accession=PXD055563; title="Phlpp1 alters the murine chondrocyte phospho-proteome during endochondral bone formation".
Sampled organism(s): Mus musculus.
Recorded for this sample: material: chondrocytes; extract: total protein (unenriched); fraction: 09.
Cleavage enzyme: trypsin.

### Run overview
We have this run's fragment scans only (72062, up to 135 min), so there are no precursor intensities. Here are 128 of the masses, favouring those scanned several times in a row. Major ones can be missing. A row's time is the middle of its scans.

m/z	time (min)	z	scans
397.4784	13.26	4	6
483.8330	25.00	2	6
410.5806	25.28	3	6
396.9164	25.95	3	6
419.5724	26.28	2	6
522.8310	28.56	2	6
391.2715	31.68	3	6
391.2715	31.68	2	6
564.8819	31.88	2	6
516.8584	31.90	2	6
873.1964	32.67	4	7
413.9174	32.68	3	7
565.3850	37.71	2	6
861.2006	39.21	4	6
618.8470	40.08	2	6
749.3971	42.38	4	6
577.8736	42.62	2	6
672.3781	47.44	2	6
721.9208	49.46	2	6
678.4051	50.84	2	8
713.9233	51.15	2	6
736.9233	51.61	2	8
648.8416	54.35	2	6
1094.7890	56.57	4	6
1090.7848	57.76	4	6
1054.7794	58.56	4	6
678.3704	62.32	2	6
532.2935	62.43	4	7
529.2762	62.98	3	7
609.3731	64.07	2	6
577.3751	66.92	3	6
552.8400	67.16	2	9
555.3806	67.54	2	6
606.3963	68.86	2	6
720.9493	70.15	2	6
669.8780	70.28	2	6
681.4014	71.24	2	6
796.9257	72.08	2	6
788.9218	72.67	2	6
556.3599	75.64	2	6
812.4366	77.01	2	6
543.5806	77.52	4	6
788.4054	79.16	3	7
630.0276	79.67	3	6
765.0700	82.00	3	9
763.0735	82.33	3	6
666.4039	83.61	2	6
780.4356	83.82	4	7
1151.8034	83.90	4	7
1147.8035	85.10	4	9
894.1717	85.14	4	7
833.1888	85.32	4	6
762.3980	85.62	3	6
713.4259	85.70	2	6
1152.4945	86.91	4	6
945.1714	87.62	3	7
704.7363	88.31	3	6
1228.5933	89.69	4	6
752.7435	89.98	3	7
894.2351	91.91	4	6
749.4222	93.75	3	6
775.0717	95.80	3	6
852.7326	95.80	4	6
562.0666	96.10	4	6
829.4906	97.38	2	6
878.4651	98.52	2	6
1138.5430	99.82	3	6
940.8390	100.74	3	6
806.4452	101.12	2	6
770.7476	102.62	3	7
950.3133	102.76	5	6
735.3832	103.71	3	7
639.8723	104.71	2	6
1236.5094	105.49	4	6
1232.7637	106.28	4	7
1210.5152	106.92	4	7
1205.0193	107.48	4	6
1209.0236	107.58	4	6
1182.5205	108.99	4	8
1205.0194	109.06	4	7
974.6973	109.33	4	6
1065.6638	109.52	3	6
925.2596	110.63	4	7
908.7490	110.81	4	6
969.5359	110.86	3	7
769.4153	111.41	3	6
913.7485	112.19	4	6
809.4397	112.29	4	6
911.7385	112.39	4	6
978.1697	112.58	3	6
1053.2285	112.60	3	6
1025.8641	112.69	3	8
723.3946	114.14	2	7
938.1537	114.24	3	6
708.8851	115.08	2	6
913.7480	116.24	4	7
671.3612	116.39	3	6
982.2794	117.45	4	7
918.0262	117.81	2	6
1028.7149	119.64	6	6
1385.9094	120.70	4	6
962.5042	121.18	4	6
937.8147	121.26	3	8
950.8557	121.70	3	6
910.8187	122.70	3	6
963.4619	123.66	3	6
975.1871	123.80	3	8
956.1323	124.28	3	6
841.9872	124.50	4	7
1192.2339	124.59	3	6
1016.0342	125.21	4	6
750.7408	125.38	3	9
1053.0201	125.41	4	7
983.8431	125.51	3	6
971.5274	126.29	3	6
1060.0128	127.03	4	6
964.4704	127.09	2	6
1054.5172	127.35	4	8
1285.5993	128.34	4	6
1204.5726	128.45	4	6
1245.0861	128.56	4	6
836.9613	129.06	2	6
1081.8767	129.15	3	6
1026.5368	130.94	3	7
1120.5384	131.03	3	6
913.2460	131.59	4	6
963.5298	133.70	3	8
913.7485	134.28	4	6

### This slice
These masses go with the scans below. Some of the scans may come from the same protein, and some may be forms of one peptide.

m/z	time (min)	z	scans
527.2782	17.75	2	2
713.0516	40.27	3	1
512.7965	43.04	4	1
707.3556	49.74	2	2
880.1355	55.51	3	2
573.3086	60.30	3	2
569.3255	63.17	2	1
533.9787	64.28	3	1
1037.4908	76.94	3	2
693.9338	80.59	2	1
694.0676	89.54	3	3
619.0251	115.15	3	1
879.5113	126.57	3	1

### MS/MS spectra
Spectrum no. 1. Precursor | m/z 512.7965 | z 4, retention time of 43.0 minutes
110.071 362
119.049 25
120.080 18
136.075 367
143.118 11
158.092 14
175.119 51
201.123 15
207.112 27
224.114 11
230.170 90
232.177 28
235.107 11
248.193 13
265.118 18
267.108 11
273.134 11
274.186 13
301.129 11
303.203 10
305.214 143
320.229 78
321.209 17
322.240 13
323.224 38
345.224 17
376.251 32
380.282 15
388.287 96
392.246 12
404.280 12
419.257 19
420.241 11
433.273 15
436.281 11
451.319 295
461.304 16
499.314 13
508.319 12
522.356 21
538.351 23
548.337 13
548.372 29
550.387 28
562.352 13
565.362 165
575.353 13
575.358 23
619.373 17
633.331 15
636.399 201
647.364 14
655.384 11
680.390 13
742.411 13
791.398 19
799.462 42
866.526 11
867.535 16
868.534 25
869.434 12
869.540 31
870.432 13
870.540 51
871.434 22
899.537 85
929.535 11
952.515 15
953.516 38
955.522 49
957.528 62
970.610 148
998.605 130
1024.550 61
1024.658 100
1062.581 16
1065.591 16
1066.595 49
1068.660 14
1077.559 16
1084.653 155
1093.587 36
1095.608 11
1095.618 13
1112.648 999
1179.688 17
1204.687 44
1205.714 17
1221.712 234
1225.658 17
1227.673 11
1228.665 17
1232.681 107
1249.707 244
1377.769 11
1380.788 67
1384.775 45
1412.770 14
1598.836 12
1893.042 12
Peak assignments: imm(H) at 110.071 | imm(Y) at 136.075 | internal YA-CO at 207.112 | internal YA at 235.107 | internal HY-CO at 273.134 | internal HY at 301.129 | cleaved tag at 305.214 | b1 at 419.257 | y1 at 451.319 | y2-NH3 at 548.337 | y2 at 565.362 | b2 at 575.358 | y3-NH3 at 619.373 | y3 at 636.399 | b3-NH3 at 655.384 | b10^2+ at 742.411 | y4 at 799.462 | b5 at 899.537 | a6 at 970.610 | b6 at 998.605 | a7 at 1084.653 | b7-NH3 at 1095.618 | b7 at 1112.648 | a8 at 1221.712 | b8-NH3 at 1232.681 | b8 at 1249.707 | a9 at 1384.775 | b9 at 1412.770
Potential peptides:
  (+304.21)-NRPINVNHYANK(+304.21), secure, 99%
Protein: Ninjurin-1 (Ninj1, O70131)

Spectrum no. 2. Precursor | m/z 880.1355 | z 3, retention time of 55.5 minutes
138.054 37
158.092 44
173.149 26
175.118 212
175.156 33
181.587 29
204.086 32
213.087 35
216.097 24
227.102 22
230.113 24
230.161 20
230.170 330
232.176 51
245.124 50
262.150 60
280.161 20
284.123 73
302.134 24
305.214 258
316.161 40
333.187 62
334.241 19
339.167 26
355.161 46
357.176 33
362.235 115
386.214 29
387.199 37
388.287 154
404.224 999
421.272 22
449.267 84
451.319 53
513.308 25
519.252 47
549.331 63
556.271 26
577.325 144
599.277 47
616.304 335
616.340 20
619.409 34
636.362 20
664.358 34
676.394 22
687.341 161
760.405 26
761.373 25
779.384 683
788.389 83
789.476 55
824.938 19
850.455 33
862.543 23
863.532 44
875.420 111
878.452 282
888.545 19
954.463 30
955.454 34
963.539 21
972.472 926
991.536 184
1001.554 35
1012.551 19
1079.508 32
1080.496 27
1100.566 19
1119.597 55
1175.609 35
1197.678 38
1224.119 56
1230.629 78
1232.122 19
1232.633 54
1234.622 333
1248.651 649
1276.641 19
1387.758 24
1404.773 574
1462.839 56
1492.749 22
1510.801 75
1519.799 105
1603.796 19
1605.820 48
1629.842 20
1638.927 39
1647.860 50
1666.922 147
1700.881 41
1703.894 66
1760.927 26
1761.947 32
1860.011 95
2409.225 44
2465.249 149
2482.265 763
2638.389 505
Peak assignments: y1-NH3 at 158.092 | y1 at 175.118 | internal PD at 213.087 | internal SQ at 216.097 | internal AAS at 230.113 | y2-NH3 at 245.124 | y2 at 262.150 | internal APD at 284.123 | internal SDV at 302.134 | cleaved tag at 305.214 | y3-NH3 at 316.161 | y3 at 333.187 | a1 at 334.241 | internal APDA at 355.161 | internal LQD at 357.176 | b1 at 362.235 | y4-H2O at 386.214 | y4-NH3 at 387.199 | y4 at 404.224 | a2 at 421.272 | b2 at 449.267 | y5 at 519.252 | a3 at 549.331 | b3 at 577.325 | y6-NH3 at 599.277 | y6 at 616.304 | a4 at 636.362 | b4 at 664.358 | internal QDK(+304.21) at 676.394 | y7 at 687.341 | y12^2+ at 760.405 | b5-H2O at 761.373 | b5 at 779.384 | y8 at 788.389 | internal LQDK(+304.21) at 789.476 | a6 at 850.455 | y9 at 875.420 | b6 at 878.452 | y10-H2O at 954.463 | y10-NH3 at 955.454 | a7 at 963.539 | y10 at 972.472 | b7 at 991.536 | b8 at 1119.597 | b19-NH3^2+ at 1224.119 | b19^2+ at 1232.633 | b9 at 1234.622 | y11-NH3 at 1387.758 | y11 at 1404.773 | y12 at 1519.799 | y13-H2O at 1629.842 | a10 at 1638.927 | y13 at 1647.860 | b10 at 1666.922 | y14 at 1760.927 | y15 at 1860.011 | precursor at 2638.389
Potential peptides:
  (+304.21)-GSQSDVLQDK(+304.21)PSTAPDAASR, secure, 99%
Protein: G2 and S phase-expressed protein 1 (Gtse1, Q8R080)

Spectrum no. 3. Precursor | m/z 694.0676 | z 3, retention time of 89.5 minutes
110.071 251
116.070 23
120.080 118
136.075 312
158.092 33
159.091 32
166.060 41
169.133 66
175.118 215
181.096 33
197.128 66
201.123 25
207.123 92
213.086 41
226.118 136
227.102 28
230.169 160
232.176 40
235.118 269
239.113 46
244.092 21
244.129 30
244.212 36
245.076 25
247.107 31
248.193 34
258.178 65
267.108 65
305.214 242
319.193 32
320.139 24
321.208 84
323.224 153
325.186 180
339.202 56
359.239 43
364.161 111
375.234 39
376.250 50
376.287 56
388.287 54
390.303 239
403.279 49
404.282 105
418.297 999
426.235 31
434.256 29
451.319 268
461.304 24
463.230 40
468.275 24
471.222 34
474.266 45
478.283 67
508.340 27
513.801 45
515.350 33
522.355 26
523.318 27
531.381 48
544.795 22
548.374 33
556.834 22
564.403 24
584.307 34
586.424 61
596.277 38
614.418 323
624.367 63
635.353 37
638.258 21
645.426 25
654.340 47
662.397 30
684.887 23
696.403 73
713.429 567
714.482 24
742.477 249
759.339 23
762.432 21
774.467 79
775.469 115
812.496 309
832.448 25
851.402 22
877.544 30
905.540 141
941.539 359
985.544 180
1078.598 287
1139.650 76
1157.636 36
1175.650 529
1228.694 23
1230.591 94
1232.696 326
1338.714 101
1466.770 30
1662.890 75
Peak assignments: imm(H) at 110.071 | imm(Y) at 136.075 | y1-NH3 at 158.092 | internal PV-CO at 169.133 | y1 at 175.118 | internal PV at 197.128 | internal IS at 201.123 | internal PH-CO at 207.123 | internal PQ at 226.118 | internal PH at 235.118 | internal HE-CO at 239.113 | internal HE at 267.108 | cleaved tag at 305.214 | internal PVQ at 325.186 | internal PQI at 339.202 | internal PHE at 364.161 | y3 at 375.234 | a1 at 390.303 | b1 at 418.297 | internal PQIS at 426.235 | internal PHEV at 463.230 | b2 at 515.350 | a3 at 586.424 | b3 at 614.418 | y6-NH3 at 696.403 | y6 at 713.429 | a4 at 714.482 | b4 at 742.477 | y7 at 812.496 | a5 at 877.544 | b5 at 905.540 | y8 at 941.539 | y9 at 1078.598 | b7 at 1139.650 | y10-H2O at 1157.636 | y10 at 1175.650 | y11 at 1338.714 | y12 at 1466.770 | y14 at 1662.890
Potential peptides:
  (+304.21)-IPVQYPHEVPQISIR, secure, 99%
Protein: E3 ubiquitin-protein ligase RNF25 (Rnf25, Q9QZR0)

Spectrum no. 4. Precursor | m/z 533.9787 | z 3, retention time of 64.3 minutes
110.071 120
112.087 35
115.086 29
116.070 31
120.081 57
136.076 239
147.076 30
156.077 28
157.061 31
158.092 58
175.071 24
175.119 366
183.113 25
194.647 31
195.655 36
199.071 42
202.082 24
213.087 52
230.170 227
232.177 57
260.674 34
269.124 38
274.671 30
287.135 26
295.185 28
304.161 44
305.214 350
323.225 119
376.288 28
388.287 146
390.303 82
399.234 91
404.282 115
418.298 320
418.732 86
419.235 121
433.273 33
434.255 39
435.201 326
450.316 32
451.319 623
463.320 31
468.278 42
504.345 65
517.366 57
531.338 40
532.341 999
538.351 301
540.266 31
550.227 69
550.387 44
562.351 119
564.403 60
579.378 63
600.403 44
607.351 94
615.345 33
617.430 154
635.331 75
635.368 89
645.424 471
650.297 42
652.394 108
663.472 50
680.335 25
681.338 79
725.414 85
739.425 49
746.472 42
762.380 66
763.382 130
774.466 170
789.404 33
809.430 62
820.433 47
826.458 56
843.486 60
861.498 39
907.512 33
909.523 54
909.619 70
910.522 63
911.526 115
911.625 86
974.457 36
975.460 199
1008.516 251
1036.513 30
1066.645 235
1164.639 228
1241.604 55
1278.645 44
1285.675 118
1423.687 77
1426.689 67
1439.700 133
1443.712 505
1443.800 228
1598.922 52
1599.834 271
Peak assignments: y2-H2O^2+ at 260.674 | cleaved tag at 305.214 | a1 at 390.303 | b1 at 418.298 | y1 at 451.319 | a2 at 504.345 | b2 at 532.341 | y2 at 538.351 | a3 at 617.430 | y3-NH3 at 635.368 | b3 at 645.424 | y3 at 652.394 | y4 at 739.425 | a4 at 746.472 | b4 at 774.466 | y5-NH3 at 809.430 | y5 at 826.458 | b5-H2O at 843.486 | b5 at 861.498
Potential peptides:
  (+304.21)-LNLESSNSK(+304.21), secure, 99%
Protein: Cell division cycle protein 27 homolog (Cdc27, A2A6Q5)
Probably mixed in: (+304.21)-YRPDLVDMER/3 at m/z 533.28, with y1 at 175.119 | y2 at 304.161 | y3 at 435.201 | y4 at 550.227 | y6 at 762.380 | y8 at 974.457

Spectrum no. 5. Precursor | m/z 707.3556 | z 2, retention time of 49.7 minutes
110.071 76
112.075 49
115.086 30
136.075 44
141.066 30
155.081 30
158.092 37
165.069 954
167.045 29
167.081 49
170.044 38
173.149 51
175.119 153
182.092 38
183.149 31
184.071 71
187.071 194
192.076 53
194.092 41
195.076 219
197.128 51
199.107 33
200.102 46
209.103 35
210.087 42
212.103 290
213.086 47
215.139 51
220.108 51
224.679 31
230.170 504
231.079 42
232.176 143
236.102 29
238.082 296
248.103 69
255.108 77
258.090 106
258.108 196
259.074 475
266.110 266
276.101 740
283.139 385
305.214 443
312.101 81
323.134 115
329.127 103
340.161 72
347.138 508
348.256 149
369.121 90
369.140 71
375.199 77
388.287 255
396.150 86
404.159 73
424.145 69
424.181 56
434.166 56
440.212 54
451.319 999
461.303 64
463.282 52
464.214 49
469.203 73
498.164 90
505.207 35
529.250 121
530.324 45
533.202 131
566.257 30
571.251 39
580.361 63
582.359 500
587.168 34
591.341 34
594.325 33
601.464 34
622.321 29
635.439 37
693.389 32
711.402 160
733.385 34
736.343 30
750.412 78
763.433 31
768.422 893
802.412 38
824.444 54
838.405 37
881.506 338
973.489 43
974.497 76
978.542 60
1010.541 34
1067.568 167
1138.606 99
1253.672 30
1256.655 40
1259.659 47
Peak assignments: internal GE at 187.071 | internal QA at 200.102 | b2-CH4SO at 212.103 | a2 at 248.103 | b2-H2O at 258.090 | internal AGE at 258.108 | b2-NH3 at 259.074 | b2 at 276.101 | b3-CH4SO at 283.139 | cleaved tag at 305.214 | b3-H2O at 329.127 | b4-CH4SO at 340.161 | b3 at 347.138 | b4 at 404.159 | y1 at 451.319 | b5-CH4SO at 469.203 | a5 at 505.207 | b5 at 533.202 | y2 at 582.359 | y3-H2O at 693.389 | y3 at 711.402 | y4-H2O at 750.412 | y4 at 768.422 | y5 at 881.506 | y6 at 1010.541 | y7 at 1067.568 | y8 at 1138.606
Potential peptides:
  M(+15.99)QAGEIGEMK(+304.21), secure, 99%
Protein: Y-box-binding protein 3 (Ybx3, Q9JKB3)

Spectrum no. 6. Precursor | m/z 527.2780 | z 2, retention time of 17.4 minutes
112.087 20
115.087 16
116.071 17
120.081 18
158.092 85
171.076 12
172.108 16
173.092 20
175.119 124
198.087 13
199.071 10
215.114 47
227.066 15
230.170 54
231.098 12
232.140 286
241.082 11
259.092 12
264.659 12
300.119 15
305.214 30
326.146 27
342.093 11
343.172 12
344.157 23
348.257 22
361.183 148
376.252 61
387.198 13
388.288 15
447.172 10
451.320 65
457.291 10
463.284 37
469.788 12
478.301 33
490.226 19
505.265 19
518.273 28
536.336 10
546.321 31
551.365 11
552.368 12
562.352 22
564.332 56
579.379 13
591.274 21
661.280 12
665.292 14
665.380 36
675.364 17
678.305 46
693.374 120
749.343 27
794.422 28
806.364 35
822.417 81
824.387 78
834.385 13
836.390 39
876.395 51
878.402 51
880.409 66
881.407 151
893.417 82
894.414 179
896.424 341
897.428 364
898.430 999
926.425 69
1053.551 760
Peak assignments: imm(R-NH3) at 112.087 | y1-NH3 at 158.092 | y1 at 175.119 | y2-NH3 at 215.114 | y2 at 232.140 | cleaved tag at 305.214 | y3-H2O at 343.172 | y3-NH3 at 344.157 | a1 at 348.257 | y3 at 361.183 | b1 at 376.252 | internal STEE at 447.172 | b2 at 463.284 | y4 at 490.226 | precursor-H2O^2+ at 518.273 | a3 at 536.336 | b3-H2O at 546.321 | b3 at 564.332 | y5 at 591.274 | y6-NH3 at 661.280 | a4 at 665.380 | b4-H2O at 675.364 | y6 at 678.305 | b4 at 693.374 | a5 at 794.422 | b5 at 822.417 | precursor at 1053.551
Potential peptides:
  (+304.21)-ASTEEGR, secure, 99%
Protein: Small ribosomal subunit protein mS29 (Dap3, Q9ER88)

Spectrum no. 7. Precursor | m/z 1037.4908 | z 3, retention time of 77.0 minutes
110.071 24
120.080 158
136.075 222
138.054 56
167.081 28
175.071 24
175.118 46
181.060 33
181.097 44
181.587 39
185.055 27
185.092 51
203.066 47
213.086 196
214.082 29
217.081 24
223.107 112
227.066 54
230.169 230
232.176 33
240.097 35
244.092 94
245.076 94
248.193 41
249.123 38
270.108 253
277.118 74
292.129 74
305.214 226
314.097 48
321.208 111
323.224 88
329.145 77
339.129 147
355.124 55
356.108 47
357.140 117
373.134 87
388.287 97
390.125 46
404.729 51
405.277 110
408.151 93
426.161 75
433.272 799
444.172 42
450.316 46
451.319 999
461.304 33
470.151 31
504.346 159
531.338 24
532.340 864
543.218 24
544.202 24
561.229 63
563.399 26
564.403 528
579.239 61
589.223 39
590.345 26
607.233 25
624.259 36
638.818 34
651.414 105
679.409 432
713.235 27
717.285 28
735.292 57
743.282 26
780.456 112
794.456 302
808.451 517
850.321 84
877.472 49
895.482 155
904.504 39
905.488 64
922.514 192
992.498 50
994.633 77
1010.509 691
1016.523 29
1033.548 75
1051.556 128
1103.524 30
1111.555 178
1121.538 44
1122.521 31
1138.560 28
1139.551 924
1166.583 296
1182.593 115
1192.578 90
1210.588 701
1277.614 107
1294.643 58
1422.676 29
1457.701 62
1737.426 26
Peak assignments: imm(F) at 120.080 | imm(Y) at 136.075 | internal SS at 175.071 | internal SD-H2O at 185.055 | internal PD-CO at 185.092 | internal SD at 203.066 | internal PD at 213.086 | internal ES at 217.081 | internal DE-H2O at 227.066 | internal QD at 244.092 | internal DE at 245.076 | internal FE-CO at 249.123 | internal PDG at 270.108 | internal FE at 277.118 | internal YQ at 292.129 | cleaved tag at 305.214 | internal QDE-H2O at 355.124 | internal PDGS at 357.140 | internal QDE at 373.134 | a1 at 405.277 | b1 at 433.272 | internal PDGSS at 444.172 | y1 at 451.319 | a2 at 504.346 | b2 at 532.340 | y2 at 564.403 | internal PDGSSY at 607.233 | y8-H2O^2+ at 638.818 | a3 at 651.414 | b3 at 679.409 | a4 at 780.456 | y4 at 794.456 | b4 at 808.451 | b5-H2O at 877.472 | b5 at 895.482 | y5-H2O at 904.504 | y5-NH3 at 905.488 | y5 at 922.514 | b6-H2O at 992.498 | b6 at 1010.509 | y6-H2O at 1033.548 | y6 at 1051.556 | a7 at 1111.555 | b7-H2O at 1121.538 | b7-NH3 at 1122.521 | b7 at 1139.551 | y7 at 1166.583 | a8 at 1182.593 | b8-H2O at 1192.578 | b8 at 1210.588 | y8-NH3 at 1277.614 | y8 at 1294.643 | b10 at 1422.676 | y9 at 1457.701
Potential peptides:
  (+304.21)-QVFESDEAPDGSSYQDEQDDLK(+304.21), secure, 99%
Protein: Dedicator of cytokinesis protein 7 (Dock7, Q8R1A4)

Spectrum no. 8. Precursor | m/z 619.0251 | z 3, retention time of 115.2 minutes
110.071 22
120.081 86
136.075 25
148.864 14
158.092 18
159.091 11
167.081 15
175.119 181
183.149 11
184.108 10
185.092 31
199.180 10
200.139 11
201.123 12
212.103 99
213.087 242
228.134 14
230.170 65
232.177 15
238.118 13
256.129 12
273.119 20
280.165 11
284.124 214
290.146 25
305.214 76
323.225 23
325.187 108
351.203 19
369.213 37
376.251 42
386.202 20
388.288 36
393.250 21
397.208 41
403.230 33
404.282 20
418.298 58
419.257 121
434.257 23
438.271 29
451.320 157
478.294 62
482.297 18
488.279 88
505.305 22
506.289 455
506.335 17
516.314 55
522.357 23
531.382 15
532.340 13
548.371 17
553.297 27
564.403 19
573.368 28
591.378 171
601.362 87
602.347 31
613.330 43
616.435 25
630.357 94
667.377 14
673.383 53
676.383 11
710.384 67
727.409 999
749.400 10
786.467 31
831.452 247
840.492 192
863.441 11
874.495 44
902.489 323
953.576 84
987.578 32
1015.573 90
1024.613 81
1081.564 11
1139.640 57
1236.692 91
Peak assignments: y1-NH3 at 158.092 | y1 at 175.119 | internal PN-CO at 184.108 | internal PD-CO at 185.092 | internal NL-CO at 200.139 | internal SL at 201.123 | internal PN at 212.103 | internal PD at 213.087 | internal NL at 228.134 | y2-NH3 at 273.119 | internal PDA at 284.124 | y2 at 290.146 | cleaved tag at 305.214 | internal LPN at 325.187 | y3-NH3 at 386.202 | internal LPDA at 397.208 | y3 at 403.230 | b1 at 419.257 | internal LLPN at 438.271 | a2 at 478.294 | b2-H2O at 488.279 | b2 at 506.289 | y4 at 516.314 | internal PNLLD at 553.297 | a3 at 591.378 | b3-H2O at 601.362 | b3-NH3 at 602.347 | y5-NH3 at 613.330 | y5 at 630.357 | y6-NH3 at 710.384 | y6 at 727.409 | b5 at 831.452 | y7 at 840.492 | a6 at 874.495 | b6 at 902.489 | y8 at 953.576 | a7 at 987.578 | b7 at 1015.573 | y9 at 1024.613 | y10 at 1139.640 | y11 at 1236.692
Potential peptides:
  (+304.21)-NSLPDALLPNLLDR, secure, 99%
Protein: Dedicator of cytokinesis protein 7 (Dock7, Q8R1A4)

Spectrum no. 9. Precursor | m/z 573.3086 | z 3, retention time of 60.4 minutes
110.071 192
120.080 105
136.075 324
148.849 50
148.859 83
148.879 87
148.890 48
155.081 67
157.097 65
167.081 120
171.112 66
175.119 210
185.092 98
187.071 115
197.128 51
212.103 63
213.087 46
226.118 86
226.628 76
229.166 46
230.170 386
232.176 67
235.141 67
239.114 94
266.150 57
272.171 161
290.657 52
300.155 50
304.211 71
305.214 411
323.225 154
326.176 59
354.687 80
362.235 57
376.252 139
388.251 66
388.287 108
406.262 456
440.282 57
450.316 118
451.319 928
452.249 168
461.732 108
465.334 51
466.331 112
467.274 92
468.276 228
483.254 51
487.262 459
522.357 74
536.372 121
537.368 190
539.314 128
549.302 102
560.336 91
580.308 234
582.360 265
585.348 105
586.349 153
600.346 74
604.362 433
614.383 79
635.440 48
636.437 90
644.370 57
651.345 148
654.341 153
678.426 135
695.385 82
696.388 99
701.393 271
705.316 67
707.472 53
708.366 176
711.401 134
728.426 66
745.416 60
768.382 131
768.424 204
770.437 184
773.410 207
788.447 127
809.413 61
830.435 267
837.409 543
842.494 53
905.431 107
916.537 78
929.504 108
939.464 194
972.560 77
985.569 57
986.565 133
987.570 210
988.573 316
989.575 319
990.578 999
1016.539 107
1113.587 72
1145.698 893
Relative to scan 5, the neutral mass is about 304.21 Da heavier. Recurring here: scan 5's y1, y2, y3 and y4. Shifted by that mass: scan 5's b2 to 580.308, b3 to 651.345, b4 to 708.366, b5 to 837.409.
Peak assignments: cleaved tag at 305.214 | y1 at 451.319 | b1 at 452.249 | b2 at 580.308 | y2 at 582.360 | b4-CH4SO at 644.370 | b3 at 651.345 | b4 at 708.366 | y3 at 711.401 | y4 at 768.424 | b5-CH4SO at 773.410 | a5 at 809.413 | b5 at 837.409
Potential peptides:
  (+304.21)-M(+15.99)QAGEIGEMK(+304.21), secure, 99%
Protein: Y-box-binding protein 3 (Ybx3, Q9JKB3)

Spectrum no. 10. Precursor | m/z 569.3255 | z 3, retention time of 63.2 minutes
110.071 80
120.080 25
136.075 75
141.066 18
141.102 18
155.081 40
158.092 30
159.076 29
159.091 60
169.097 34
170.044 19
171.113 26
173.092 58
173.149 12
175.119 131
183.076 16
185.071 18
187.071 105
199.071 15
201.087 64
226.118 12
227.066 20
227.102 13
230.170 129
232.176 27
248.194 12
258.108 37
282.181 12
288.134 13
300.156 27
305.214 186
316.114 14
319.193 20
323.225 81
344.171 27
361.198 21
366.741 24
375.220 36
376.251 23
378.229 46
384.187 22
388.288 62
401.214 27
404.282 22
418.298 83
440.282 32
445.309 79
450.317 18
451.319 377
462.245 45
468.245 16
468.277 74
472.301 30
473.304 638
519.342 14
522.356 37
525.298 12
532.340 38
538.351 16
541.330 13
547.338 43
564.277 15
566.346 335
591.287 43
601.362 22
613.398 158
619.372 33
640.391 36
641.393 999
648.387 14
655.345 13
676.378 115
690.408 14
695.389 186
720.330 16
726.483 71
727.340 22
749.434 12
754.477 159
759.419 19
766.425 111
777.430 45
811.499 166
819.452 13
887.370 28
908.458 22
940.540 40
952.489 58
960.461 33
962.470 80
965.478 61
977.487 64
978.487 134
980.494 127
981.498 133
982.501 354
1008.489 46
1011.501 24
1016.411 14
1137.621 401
Peak assignments: internal AP-CO at 141.102 | internal GE-CO at 159.076 | internal AP at 169.097 | internal IG at 171.113 | internal EA-CO at 173.092 | internal EA-H2O at 183.076 | internal GE at 187.071 | internal EA at 201.087 | internal GEA at 258.108 | internal PAI at 282.181 | internal IGE at 300.156 | cleaved tag at 305.214 | internal AED at 316.114 | a2 at 445.309 | y1 at 451.319 | internal PAIGE at 468.245 | b2 at 473.304 | y2 at 566.346 | a4 at 613.398 | b4 at 641.393 | y3 at 695.389 | a5 at 726.483 | b5 at 754.477 | y4 at 766.425 | b6 at 811.499 | b7 at 940.540 | y6 at 952.489
Potential peptides:
  (+304.21)-PAPAIGEAEDK(+304.21), secure, 99%
Protein: Y-box-binding protein 3 (Ybx3, Q9JKB3)

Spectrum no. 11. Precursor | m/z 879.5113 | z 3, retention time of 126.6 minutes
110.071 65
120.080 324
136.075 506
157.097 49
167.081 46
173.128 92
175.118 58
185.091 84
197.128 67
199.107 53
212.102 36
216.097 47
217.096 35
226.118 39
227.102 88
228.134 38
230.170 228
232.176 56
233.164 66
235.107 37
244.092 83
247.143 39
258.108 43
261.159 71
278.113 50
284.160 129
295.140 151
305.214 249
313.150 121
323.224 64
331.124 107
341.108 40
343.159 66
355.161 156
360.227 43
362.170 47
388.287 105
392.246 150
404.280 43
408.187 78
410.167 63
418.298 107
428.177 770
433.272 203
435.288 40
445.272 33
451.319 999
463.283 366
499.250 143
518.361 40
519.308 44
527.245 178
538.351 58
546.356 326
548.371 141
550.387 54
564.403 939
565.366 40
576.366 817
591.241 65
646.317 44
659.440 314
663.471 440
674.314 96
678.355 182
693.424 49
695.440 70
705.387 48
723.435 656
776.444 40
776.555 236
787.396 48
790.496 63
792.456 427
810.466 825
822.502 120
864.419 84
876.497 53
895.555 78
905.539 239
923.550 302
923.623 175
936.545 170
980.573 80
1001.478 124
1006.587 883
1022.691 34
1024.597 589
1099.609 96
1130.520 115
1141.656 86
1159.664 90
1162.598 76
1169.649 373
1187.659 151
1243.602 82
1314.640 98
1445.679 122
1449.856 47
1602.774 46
Peak assignments: imm(F) at 120.080 | imm(Y) at 136.075 | internal PS-CO at 157.097 | internal PS-H2O at 167.081 | internal PS at 185.091 | internal SQ at 216.097 | internal FS-H2O at 217.096 | internal IF-CO at 233.164 | internal FS at 235.107 | internal QD at 244.092 | internal VF at 247.143 | internal IF at 261.159 | internal PSQ-H2O at 295.140 | cleaved tag at 305.214 | internal PSQ at 313.150 | internal SQD at 331.124 | internal QDV at 343.159 | internal VFL at 360.227 | internal TYP at 362.170 | b1 at 392.246 | internal PSQD at 428.177 | a2 at 435.288 | b2-H2O at 445.272 | y1 at 451.319 | b2 at 463.283 | internal PSQDV at 527.245 | a3 at 548.371 | y2 at 564.403 | b3 at 576.366 | y3 at 663.471 | internal PSQDVF at 674.314 | a4 at 695.440 | b4 at 723.435 | y4 at 776.555 | b5-H2O at 792.456 | b5 at 810.466 | a6 at 895.555 | b6-H2O at 905.539 | b6 at 923.550 | y5 at 923.623 | b7-H2O at 1006.587 | y6 at 1022.691 | b7 at 1024.597 | a8 at 1159.664 | b8-H2O at 1169.649 | b8 at 1187.659 | y10 at 1449.856
Potential peptides:
  (+304.21)-SAIFSITYPSQDVFLVIK(+304.21), secure, 99%
Protein: Dedicator of cytokinesis protein 7 (Dock7, Q8R1A4)

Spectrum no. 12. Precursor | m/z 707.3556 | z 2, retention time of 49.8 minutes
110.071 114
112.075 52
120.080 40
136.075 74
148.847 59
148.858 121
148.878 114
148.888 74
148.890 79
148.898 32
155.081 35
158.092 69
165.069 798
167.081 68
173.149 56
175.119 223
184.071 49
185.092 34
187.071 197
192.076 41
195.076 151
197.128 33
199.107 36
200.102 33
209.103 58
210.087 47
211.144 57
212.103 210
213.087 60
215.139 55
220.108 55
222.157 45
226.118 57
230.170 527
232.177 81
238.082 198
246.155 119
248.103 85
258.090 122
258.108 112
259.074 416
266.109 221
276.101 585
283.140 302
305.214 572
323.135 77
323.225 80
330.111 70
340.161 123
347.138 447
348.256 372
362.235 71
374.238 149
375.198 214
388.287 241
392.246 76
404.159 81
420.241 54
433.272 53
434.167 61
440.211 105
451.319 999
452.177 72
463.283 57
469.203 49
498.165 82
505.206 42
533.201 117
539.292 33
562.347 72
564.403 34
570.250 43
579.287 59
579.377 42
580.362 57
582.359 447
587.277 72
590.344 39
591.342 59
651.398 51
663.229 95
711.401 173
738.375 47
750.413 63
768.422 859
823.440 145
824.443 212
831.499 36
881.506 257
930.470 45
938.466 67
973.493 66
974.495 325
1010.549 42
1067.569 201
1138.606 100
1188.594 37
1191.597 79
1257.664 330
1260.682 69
Same precursor as scan 5 and at about the same time. The peaks in common include scan 5's y1, y2, y3, y4, y5, y6, y7 and y8.
Peak assignments: b2-CH4SO at 212.103 | a2 at 248.103 | b2-H2O at 258.090 | internal AGE at 258.108 | b2-NH3 at 259.074 | b2 at 276.101 | b3-CH4SO at 283.140 | cleaved tag at 305.214 | b3-NH3 at 330.111 | b4-CH4SO at 340.161 | b3 at 347.138 | b4 at 404.159 | y1 at 451.319 | b5-CH4SO at 469.203 | a5 at 505.206 | b5 at 533.201 | y2 at 582.359 | y3 at 711.401 | y4-H2O at 750.413 | y4 at 768.422 | y5 at 881.506 | y6 at 1010.549 | y7 at 1067.569 | y8 at 1138.606
Potential peptides:
  M(+15.99)QAGEIGEMK(+304.21), secure, 99%
Protein: Y-box-binding protein 3 (Ybx3, Q9JKB3)

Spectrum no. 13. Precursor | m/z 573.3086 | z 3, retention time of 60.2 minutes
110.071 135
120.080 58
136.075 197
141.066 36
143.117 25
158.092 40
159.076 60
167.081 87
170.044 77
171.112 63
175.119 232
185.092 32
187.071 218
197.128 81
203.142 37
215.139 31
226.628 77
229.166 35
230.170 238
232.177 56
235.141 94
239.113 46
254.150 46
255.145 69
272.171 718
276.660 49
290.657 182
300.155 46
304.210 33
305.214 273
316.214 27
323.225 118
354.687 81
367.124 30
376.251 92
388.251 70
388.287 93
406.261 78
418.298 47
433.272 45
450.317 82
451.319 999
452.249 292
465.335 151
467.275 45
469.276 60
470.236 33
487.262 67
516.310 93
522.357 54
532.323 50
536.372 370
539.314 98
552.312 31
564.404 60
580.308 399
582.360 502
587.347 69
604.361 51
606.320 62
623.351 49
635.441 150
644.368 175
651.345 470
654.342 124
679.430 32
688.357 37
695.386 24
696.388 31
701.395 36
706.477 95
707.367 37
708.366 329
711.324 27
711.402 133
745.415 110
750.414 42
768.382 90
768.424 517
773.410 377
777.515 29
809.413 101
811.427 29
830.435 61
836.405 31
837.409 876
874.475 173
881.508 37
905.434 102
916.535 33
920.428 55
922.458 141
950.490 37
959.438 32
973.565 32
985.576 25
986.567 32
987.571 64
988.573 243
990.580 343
The same precursor as scan 9 and at about the same time. The peaks in common include that scan's b2, b3, b4, b5, y1, y2, y3 and y4.
Peak assignments: internal GEI at 300.155 | cleaved tag at 305.214 | y1 at 451.319 | b1 at 452.249 | b2-CH4SO at 516.310 | a2 at 552.312 | b2 at 580.308 | y2 at 582.360 | b3-CH4SO at 587.347 | a3 at 623.351 | b4-CH4SO at 644.368 | b3 at 651.345 | b4 at 708.366 | y3 at 711.402 | y4-H2O at 750.414 | y4 at 768.424 | b5-CH4SO at 773.410 | a5 at 809.413 | b5 at 837.409 | y5 at 881.508 | b6 at 950.490
Potential peptides:
  (+304.21)-M(+15.99)QAGEIGEMK(+304.21), secure, 99%
Protein: Y-box-binding protein 3 (Ybx3, Q9JKB3)

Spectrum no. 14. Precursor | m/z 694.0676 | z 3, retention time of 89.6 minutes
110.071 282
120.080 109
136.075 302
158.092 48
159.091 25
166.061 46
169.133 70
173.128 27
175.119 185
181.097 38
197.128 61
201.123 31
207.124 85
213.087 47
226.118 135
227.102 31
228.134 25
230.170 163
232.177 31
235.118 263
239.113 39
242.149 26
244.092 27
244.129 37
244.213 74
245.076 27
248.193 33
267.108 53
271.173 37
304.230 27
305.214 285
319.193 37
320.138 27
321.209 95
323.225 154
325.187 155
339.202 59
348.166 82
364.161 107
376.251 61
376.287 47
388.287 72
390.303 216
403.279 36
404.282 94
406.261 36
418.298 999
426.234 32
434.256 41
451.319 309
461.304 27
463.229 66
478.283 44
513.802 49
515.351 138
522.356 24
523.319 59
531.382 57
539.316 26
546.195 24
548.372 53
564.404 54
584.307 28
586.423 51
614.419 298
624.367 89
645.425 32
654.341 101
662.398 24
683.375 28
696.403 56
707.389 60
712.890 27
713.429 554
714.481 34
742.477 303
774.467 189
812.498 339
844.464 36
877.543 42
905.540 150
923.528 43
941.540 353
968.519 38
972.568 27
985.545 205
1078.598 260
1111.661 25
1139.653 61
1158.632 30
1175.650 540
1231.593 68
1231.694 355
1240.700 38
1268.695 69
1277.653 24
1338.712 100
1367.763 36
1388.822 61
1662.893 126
The same precursor as scan 3 and at about the same time. Recurring here: that scan's y1, y6, y7, y8, y9, y10, y11 and y14.
Peak assignments: imm(H) at 110.071 | imm(Y) at 136.075 | y1-NH3 at 158.092 | internal PV-CO at 169.133 | internal IS-CO at 173.128 | y1 at 175.119 | internal PV at 197.128 | internal IS at 201.123 | internal PH-CO at 207.124 | internal PQ at 226.118 | internal VQ at 228.134 | internal PH at 235.118 | internal HE-CO at 239.113 | internal QI at 242.149 | internal HE at 267.108 | y2-NH3 at 271.173 | cleaved tag at 305.214 | internal PVQ at 325.187 | internal PQI at 339.202 | internal PHE at 364.161 | a1 at 390.303 | b1 at 418.298 | internal PQIS at 426.234 | internal PHEV at 463.229 | b2 at 515.351 | internal PQISI at 539.316 | a3 at 586.423 | b3 at 614.419 | y6-NH3 at 696.403 | y6 at 713.429 | a4 at 714.481 | b4 at 742.477 | y7 at 812.498 | a5 at 877.543 | b5 at 905.540 | y8-H2O at 923.528 | y8 at 941.540 | y9 at 1078.598 | a7 at 1111.661 | b7 at 1139.653 | y10-NH3 at 1158.632 | y10 at 1175.650 | a8 at 1240.700 | b8 at 1268.695 | y11 at 1338.712 | b9 at 1367.763 | y14 at 1662.893
Potential peptides:
  (+304.21)-IPVQYPHEVPQISIR, secure, 99%
Protein: E3 ubiquitin-protein ligase RNF25 (Rnf25, Q9QZR0)

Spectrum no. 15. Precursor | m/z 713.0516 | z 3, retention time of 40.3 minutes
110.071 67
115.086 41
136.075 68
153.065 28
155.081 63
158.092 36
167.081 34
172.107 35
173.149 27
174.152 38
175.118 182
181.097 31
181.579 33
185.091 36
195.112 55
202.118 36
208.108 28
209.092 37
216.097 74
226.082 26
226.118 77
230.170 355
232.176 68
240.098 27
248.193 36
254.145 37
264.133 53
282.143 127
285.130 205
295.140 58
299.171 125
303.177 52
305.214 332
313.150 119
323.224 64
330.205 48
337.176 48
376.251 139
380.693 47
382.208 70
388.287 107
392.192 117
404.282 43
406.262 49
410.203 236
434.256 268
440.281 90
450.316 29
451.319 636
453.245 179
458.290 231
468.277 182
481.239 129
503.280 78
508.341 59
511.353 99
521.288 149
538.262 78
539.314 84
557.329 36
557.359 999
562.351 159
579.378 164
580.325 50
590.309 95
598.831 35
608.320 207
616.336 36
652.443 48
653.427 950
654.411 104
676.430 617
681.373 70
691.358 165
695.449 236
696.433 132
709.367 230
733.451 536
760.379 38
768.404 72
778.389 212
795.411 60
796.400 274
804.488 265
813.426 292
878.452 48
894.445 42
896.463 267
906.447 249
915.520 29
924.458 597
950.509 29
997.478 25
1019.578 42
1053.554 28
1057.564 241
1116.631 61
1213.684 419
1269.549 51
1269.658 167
Peak assignments: internal AGP at 226.118 | internal PPS-H2O at 264.133 | internal PPS at 282.143 | internal SQP-H2O at 295.140 | cleaved tag at 305.214 | internal SQP at 313.150 | y3-NH3^2+ at 330.205 | a1 at 406.262 | internal SQPP at 410.203 | b1 at 434.256 | y1 at 451.319 | internal PPSQA at 481.239 | b2-H2O at 503.280 | b2 at 521.288 | internal PPSQAG at 538.262 | y2-NH3 at 562.351 | y2 at 579.378 | a3 at 580.325 | b3-H2O at 590.309 | y9-NH3^2+ at 598.831 | b3 at 608.320 | y3 at 676.430 | a4 at 681.373 | b4-H2O at 691.358 | b4 at 709.367 | y4 at 733.451 | a5 at 768.404 | b5-H2O at 778.389 | b5 at 796.400 | y5 at 804.488 | a6 at 896.463 | b6-H2O at 906.447 | y6-NH3 at 915.520 | b6 at 924.458 | y7 at 1019.578 | y8 at 1116.631 | y9 at 1213.684
Potential peptides:
  (+304.21)-ESSTSQPPSQAGPQK(+304.21), secure, 99%
Protein: G2 and S phase-expressed protein 1 (Gtse1, Q8R080)

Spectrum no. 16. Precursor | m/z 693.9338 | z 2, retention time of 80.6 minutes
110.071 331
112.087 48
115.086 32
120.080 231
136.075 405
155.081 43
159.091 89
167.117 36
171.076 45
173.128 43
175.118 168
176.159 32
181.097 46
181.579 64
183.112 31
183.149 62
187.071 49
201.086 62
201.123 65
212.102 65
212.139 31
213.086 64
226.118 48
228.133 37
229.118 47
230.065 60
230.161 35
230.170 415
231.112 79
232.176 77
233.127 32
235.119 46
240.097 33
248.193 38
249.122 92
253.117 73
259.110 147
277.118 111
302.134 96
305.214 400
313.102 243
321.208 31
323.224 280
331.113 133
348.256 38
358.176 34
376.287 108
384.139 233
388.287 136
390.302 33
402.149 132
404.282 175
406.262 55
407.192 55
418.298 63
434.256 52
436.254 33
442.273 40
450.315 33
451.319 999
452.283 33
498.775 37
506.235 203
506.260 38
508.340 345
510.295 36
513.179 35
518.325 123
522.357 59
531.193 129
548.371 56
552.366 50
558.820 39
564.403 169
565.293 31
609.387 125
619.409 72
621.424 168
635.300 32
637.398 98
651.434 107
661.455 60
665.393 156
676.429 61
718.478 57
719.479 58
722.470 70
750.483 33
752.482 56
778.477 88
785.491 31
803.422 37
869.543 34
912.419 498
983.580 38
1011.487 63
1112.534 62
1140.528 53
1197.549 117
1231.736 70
Peak assignments: imm(F) at 120.080 | cleaved tag at 305.214 | a1 at 376.287 | b1 at 404.282 | y1 at 451.319 | b2 at 518.325 | y2 at 552.366 | y3 at 609.387 | a3 at 637.398 | b3 at 665.393 | y4 at 722.470 | a4 at 750.483 | b4 at 778.477 | y5 at 869.543 | y6 at 983.580
Potential peptides:
  (+304.21)-VNFIGTK(+304.21), secure, 99%
Protein: Sterol-4-alpha-carboxylate 3-dehydrogenase, decarboxylating (Nsdhl, Q9R1J0)

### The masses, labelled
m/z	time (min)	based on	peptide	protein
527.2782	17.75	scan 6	(+304.21)-ASTEEGR	Dap3
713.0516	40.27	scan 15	(+304.21)-ESSTSQPPSQAGPQK(+304.21)	Gtse1
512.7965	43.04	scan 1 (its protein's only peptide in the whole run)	(+304.21)-NRPINVNHYANK(+304.21)	Ninj1 (rests on one peptide)
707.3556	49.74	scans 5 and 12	M(+15.99)QAGEIGEMK(+304.21)	Ybx3
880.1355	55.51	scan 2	(+304.21)-GSQSDVLQDK(+304.21)PSTAPDAASR	Gtse1
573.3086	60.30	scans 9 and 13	(+304.21)-M(+15.99)QAGEIGEMK(+304.21)	Ybx3
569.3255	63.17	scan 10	(+304.21)-PAPAIGEAEDK(+304.21)	Ybx3
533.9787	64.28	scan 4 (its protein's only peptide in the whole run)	(+304.21)-LNLESSNSK(+304.21)	Cdc27 (rests on one peptide)
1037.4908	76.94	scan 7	(+304.21)-QVFESDEAPDGSSYQDEQDDLK(+304.21)	Dock7
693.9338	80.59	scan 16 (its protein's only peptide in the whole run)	(+304.21)-VNFIGTK(+304.21)	Nsdhl (rests on one peptide)
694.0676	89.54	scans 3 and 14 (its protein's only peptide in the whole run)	(+304.21)-IPVQYPHEVPQISIR	Rnf25 (rests on one peptide)
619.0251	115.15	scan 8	(+304.21)-NSLPDALLPNLLDR	Dock7
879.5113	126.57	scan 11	(+304.21)-SAIFSITYPSQDVFLVIK(+304.21)	Dock7

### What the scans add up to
- Scans 2 and 15: 2 peptides of G2 and S phase-expressed protein 1 (Gtse1, Q8R080). These scans cover residues 198-212 and 256-275 of its 741 residues.
- Scans 5, 9, 10, 12 and 13: 2 peptides of Y-box-binding protein 3 (Ybx3, Q9JKB3). These scans cover residues 251-260 and 290-300 of its 361 residues.
- Scans 7, 8 and 11: 3 peptides of Dedicator of cytokinesis protein 7 (Dock7, Q8R1A4). These scans cover residues 156-177, 200-213 and 328-345 of its 2130 residues.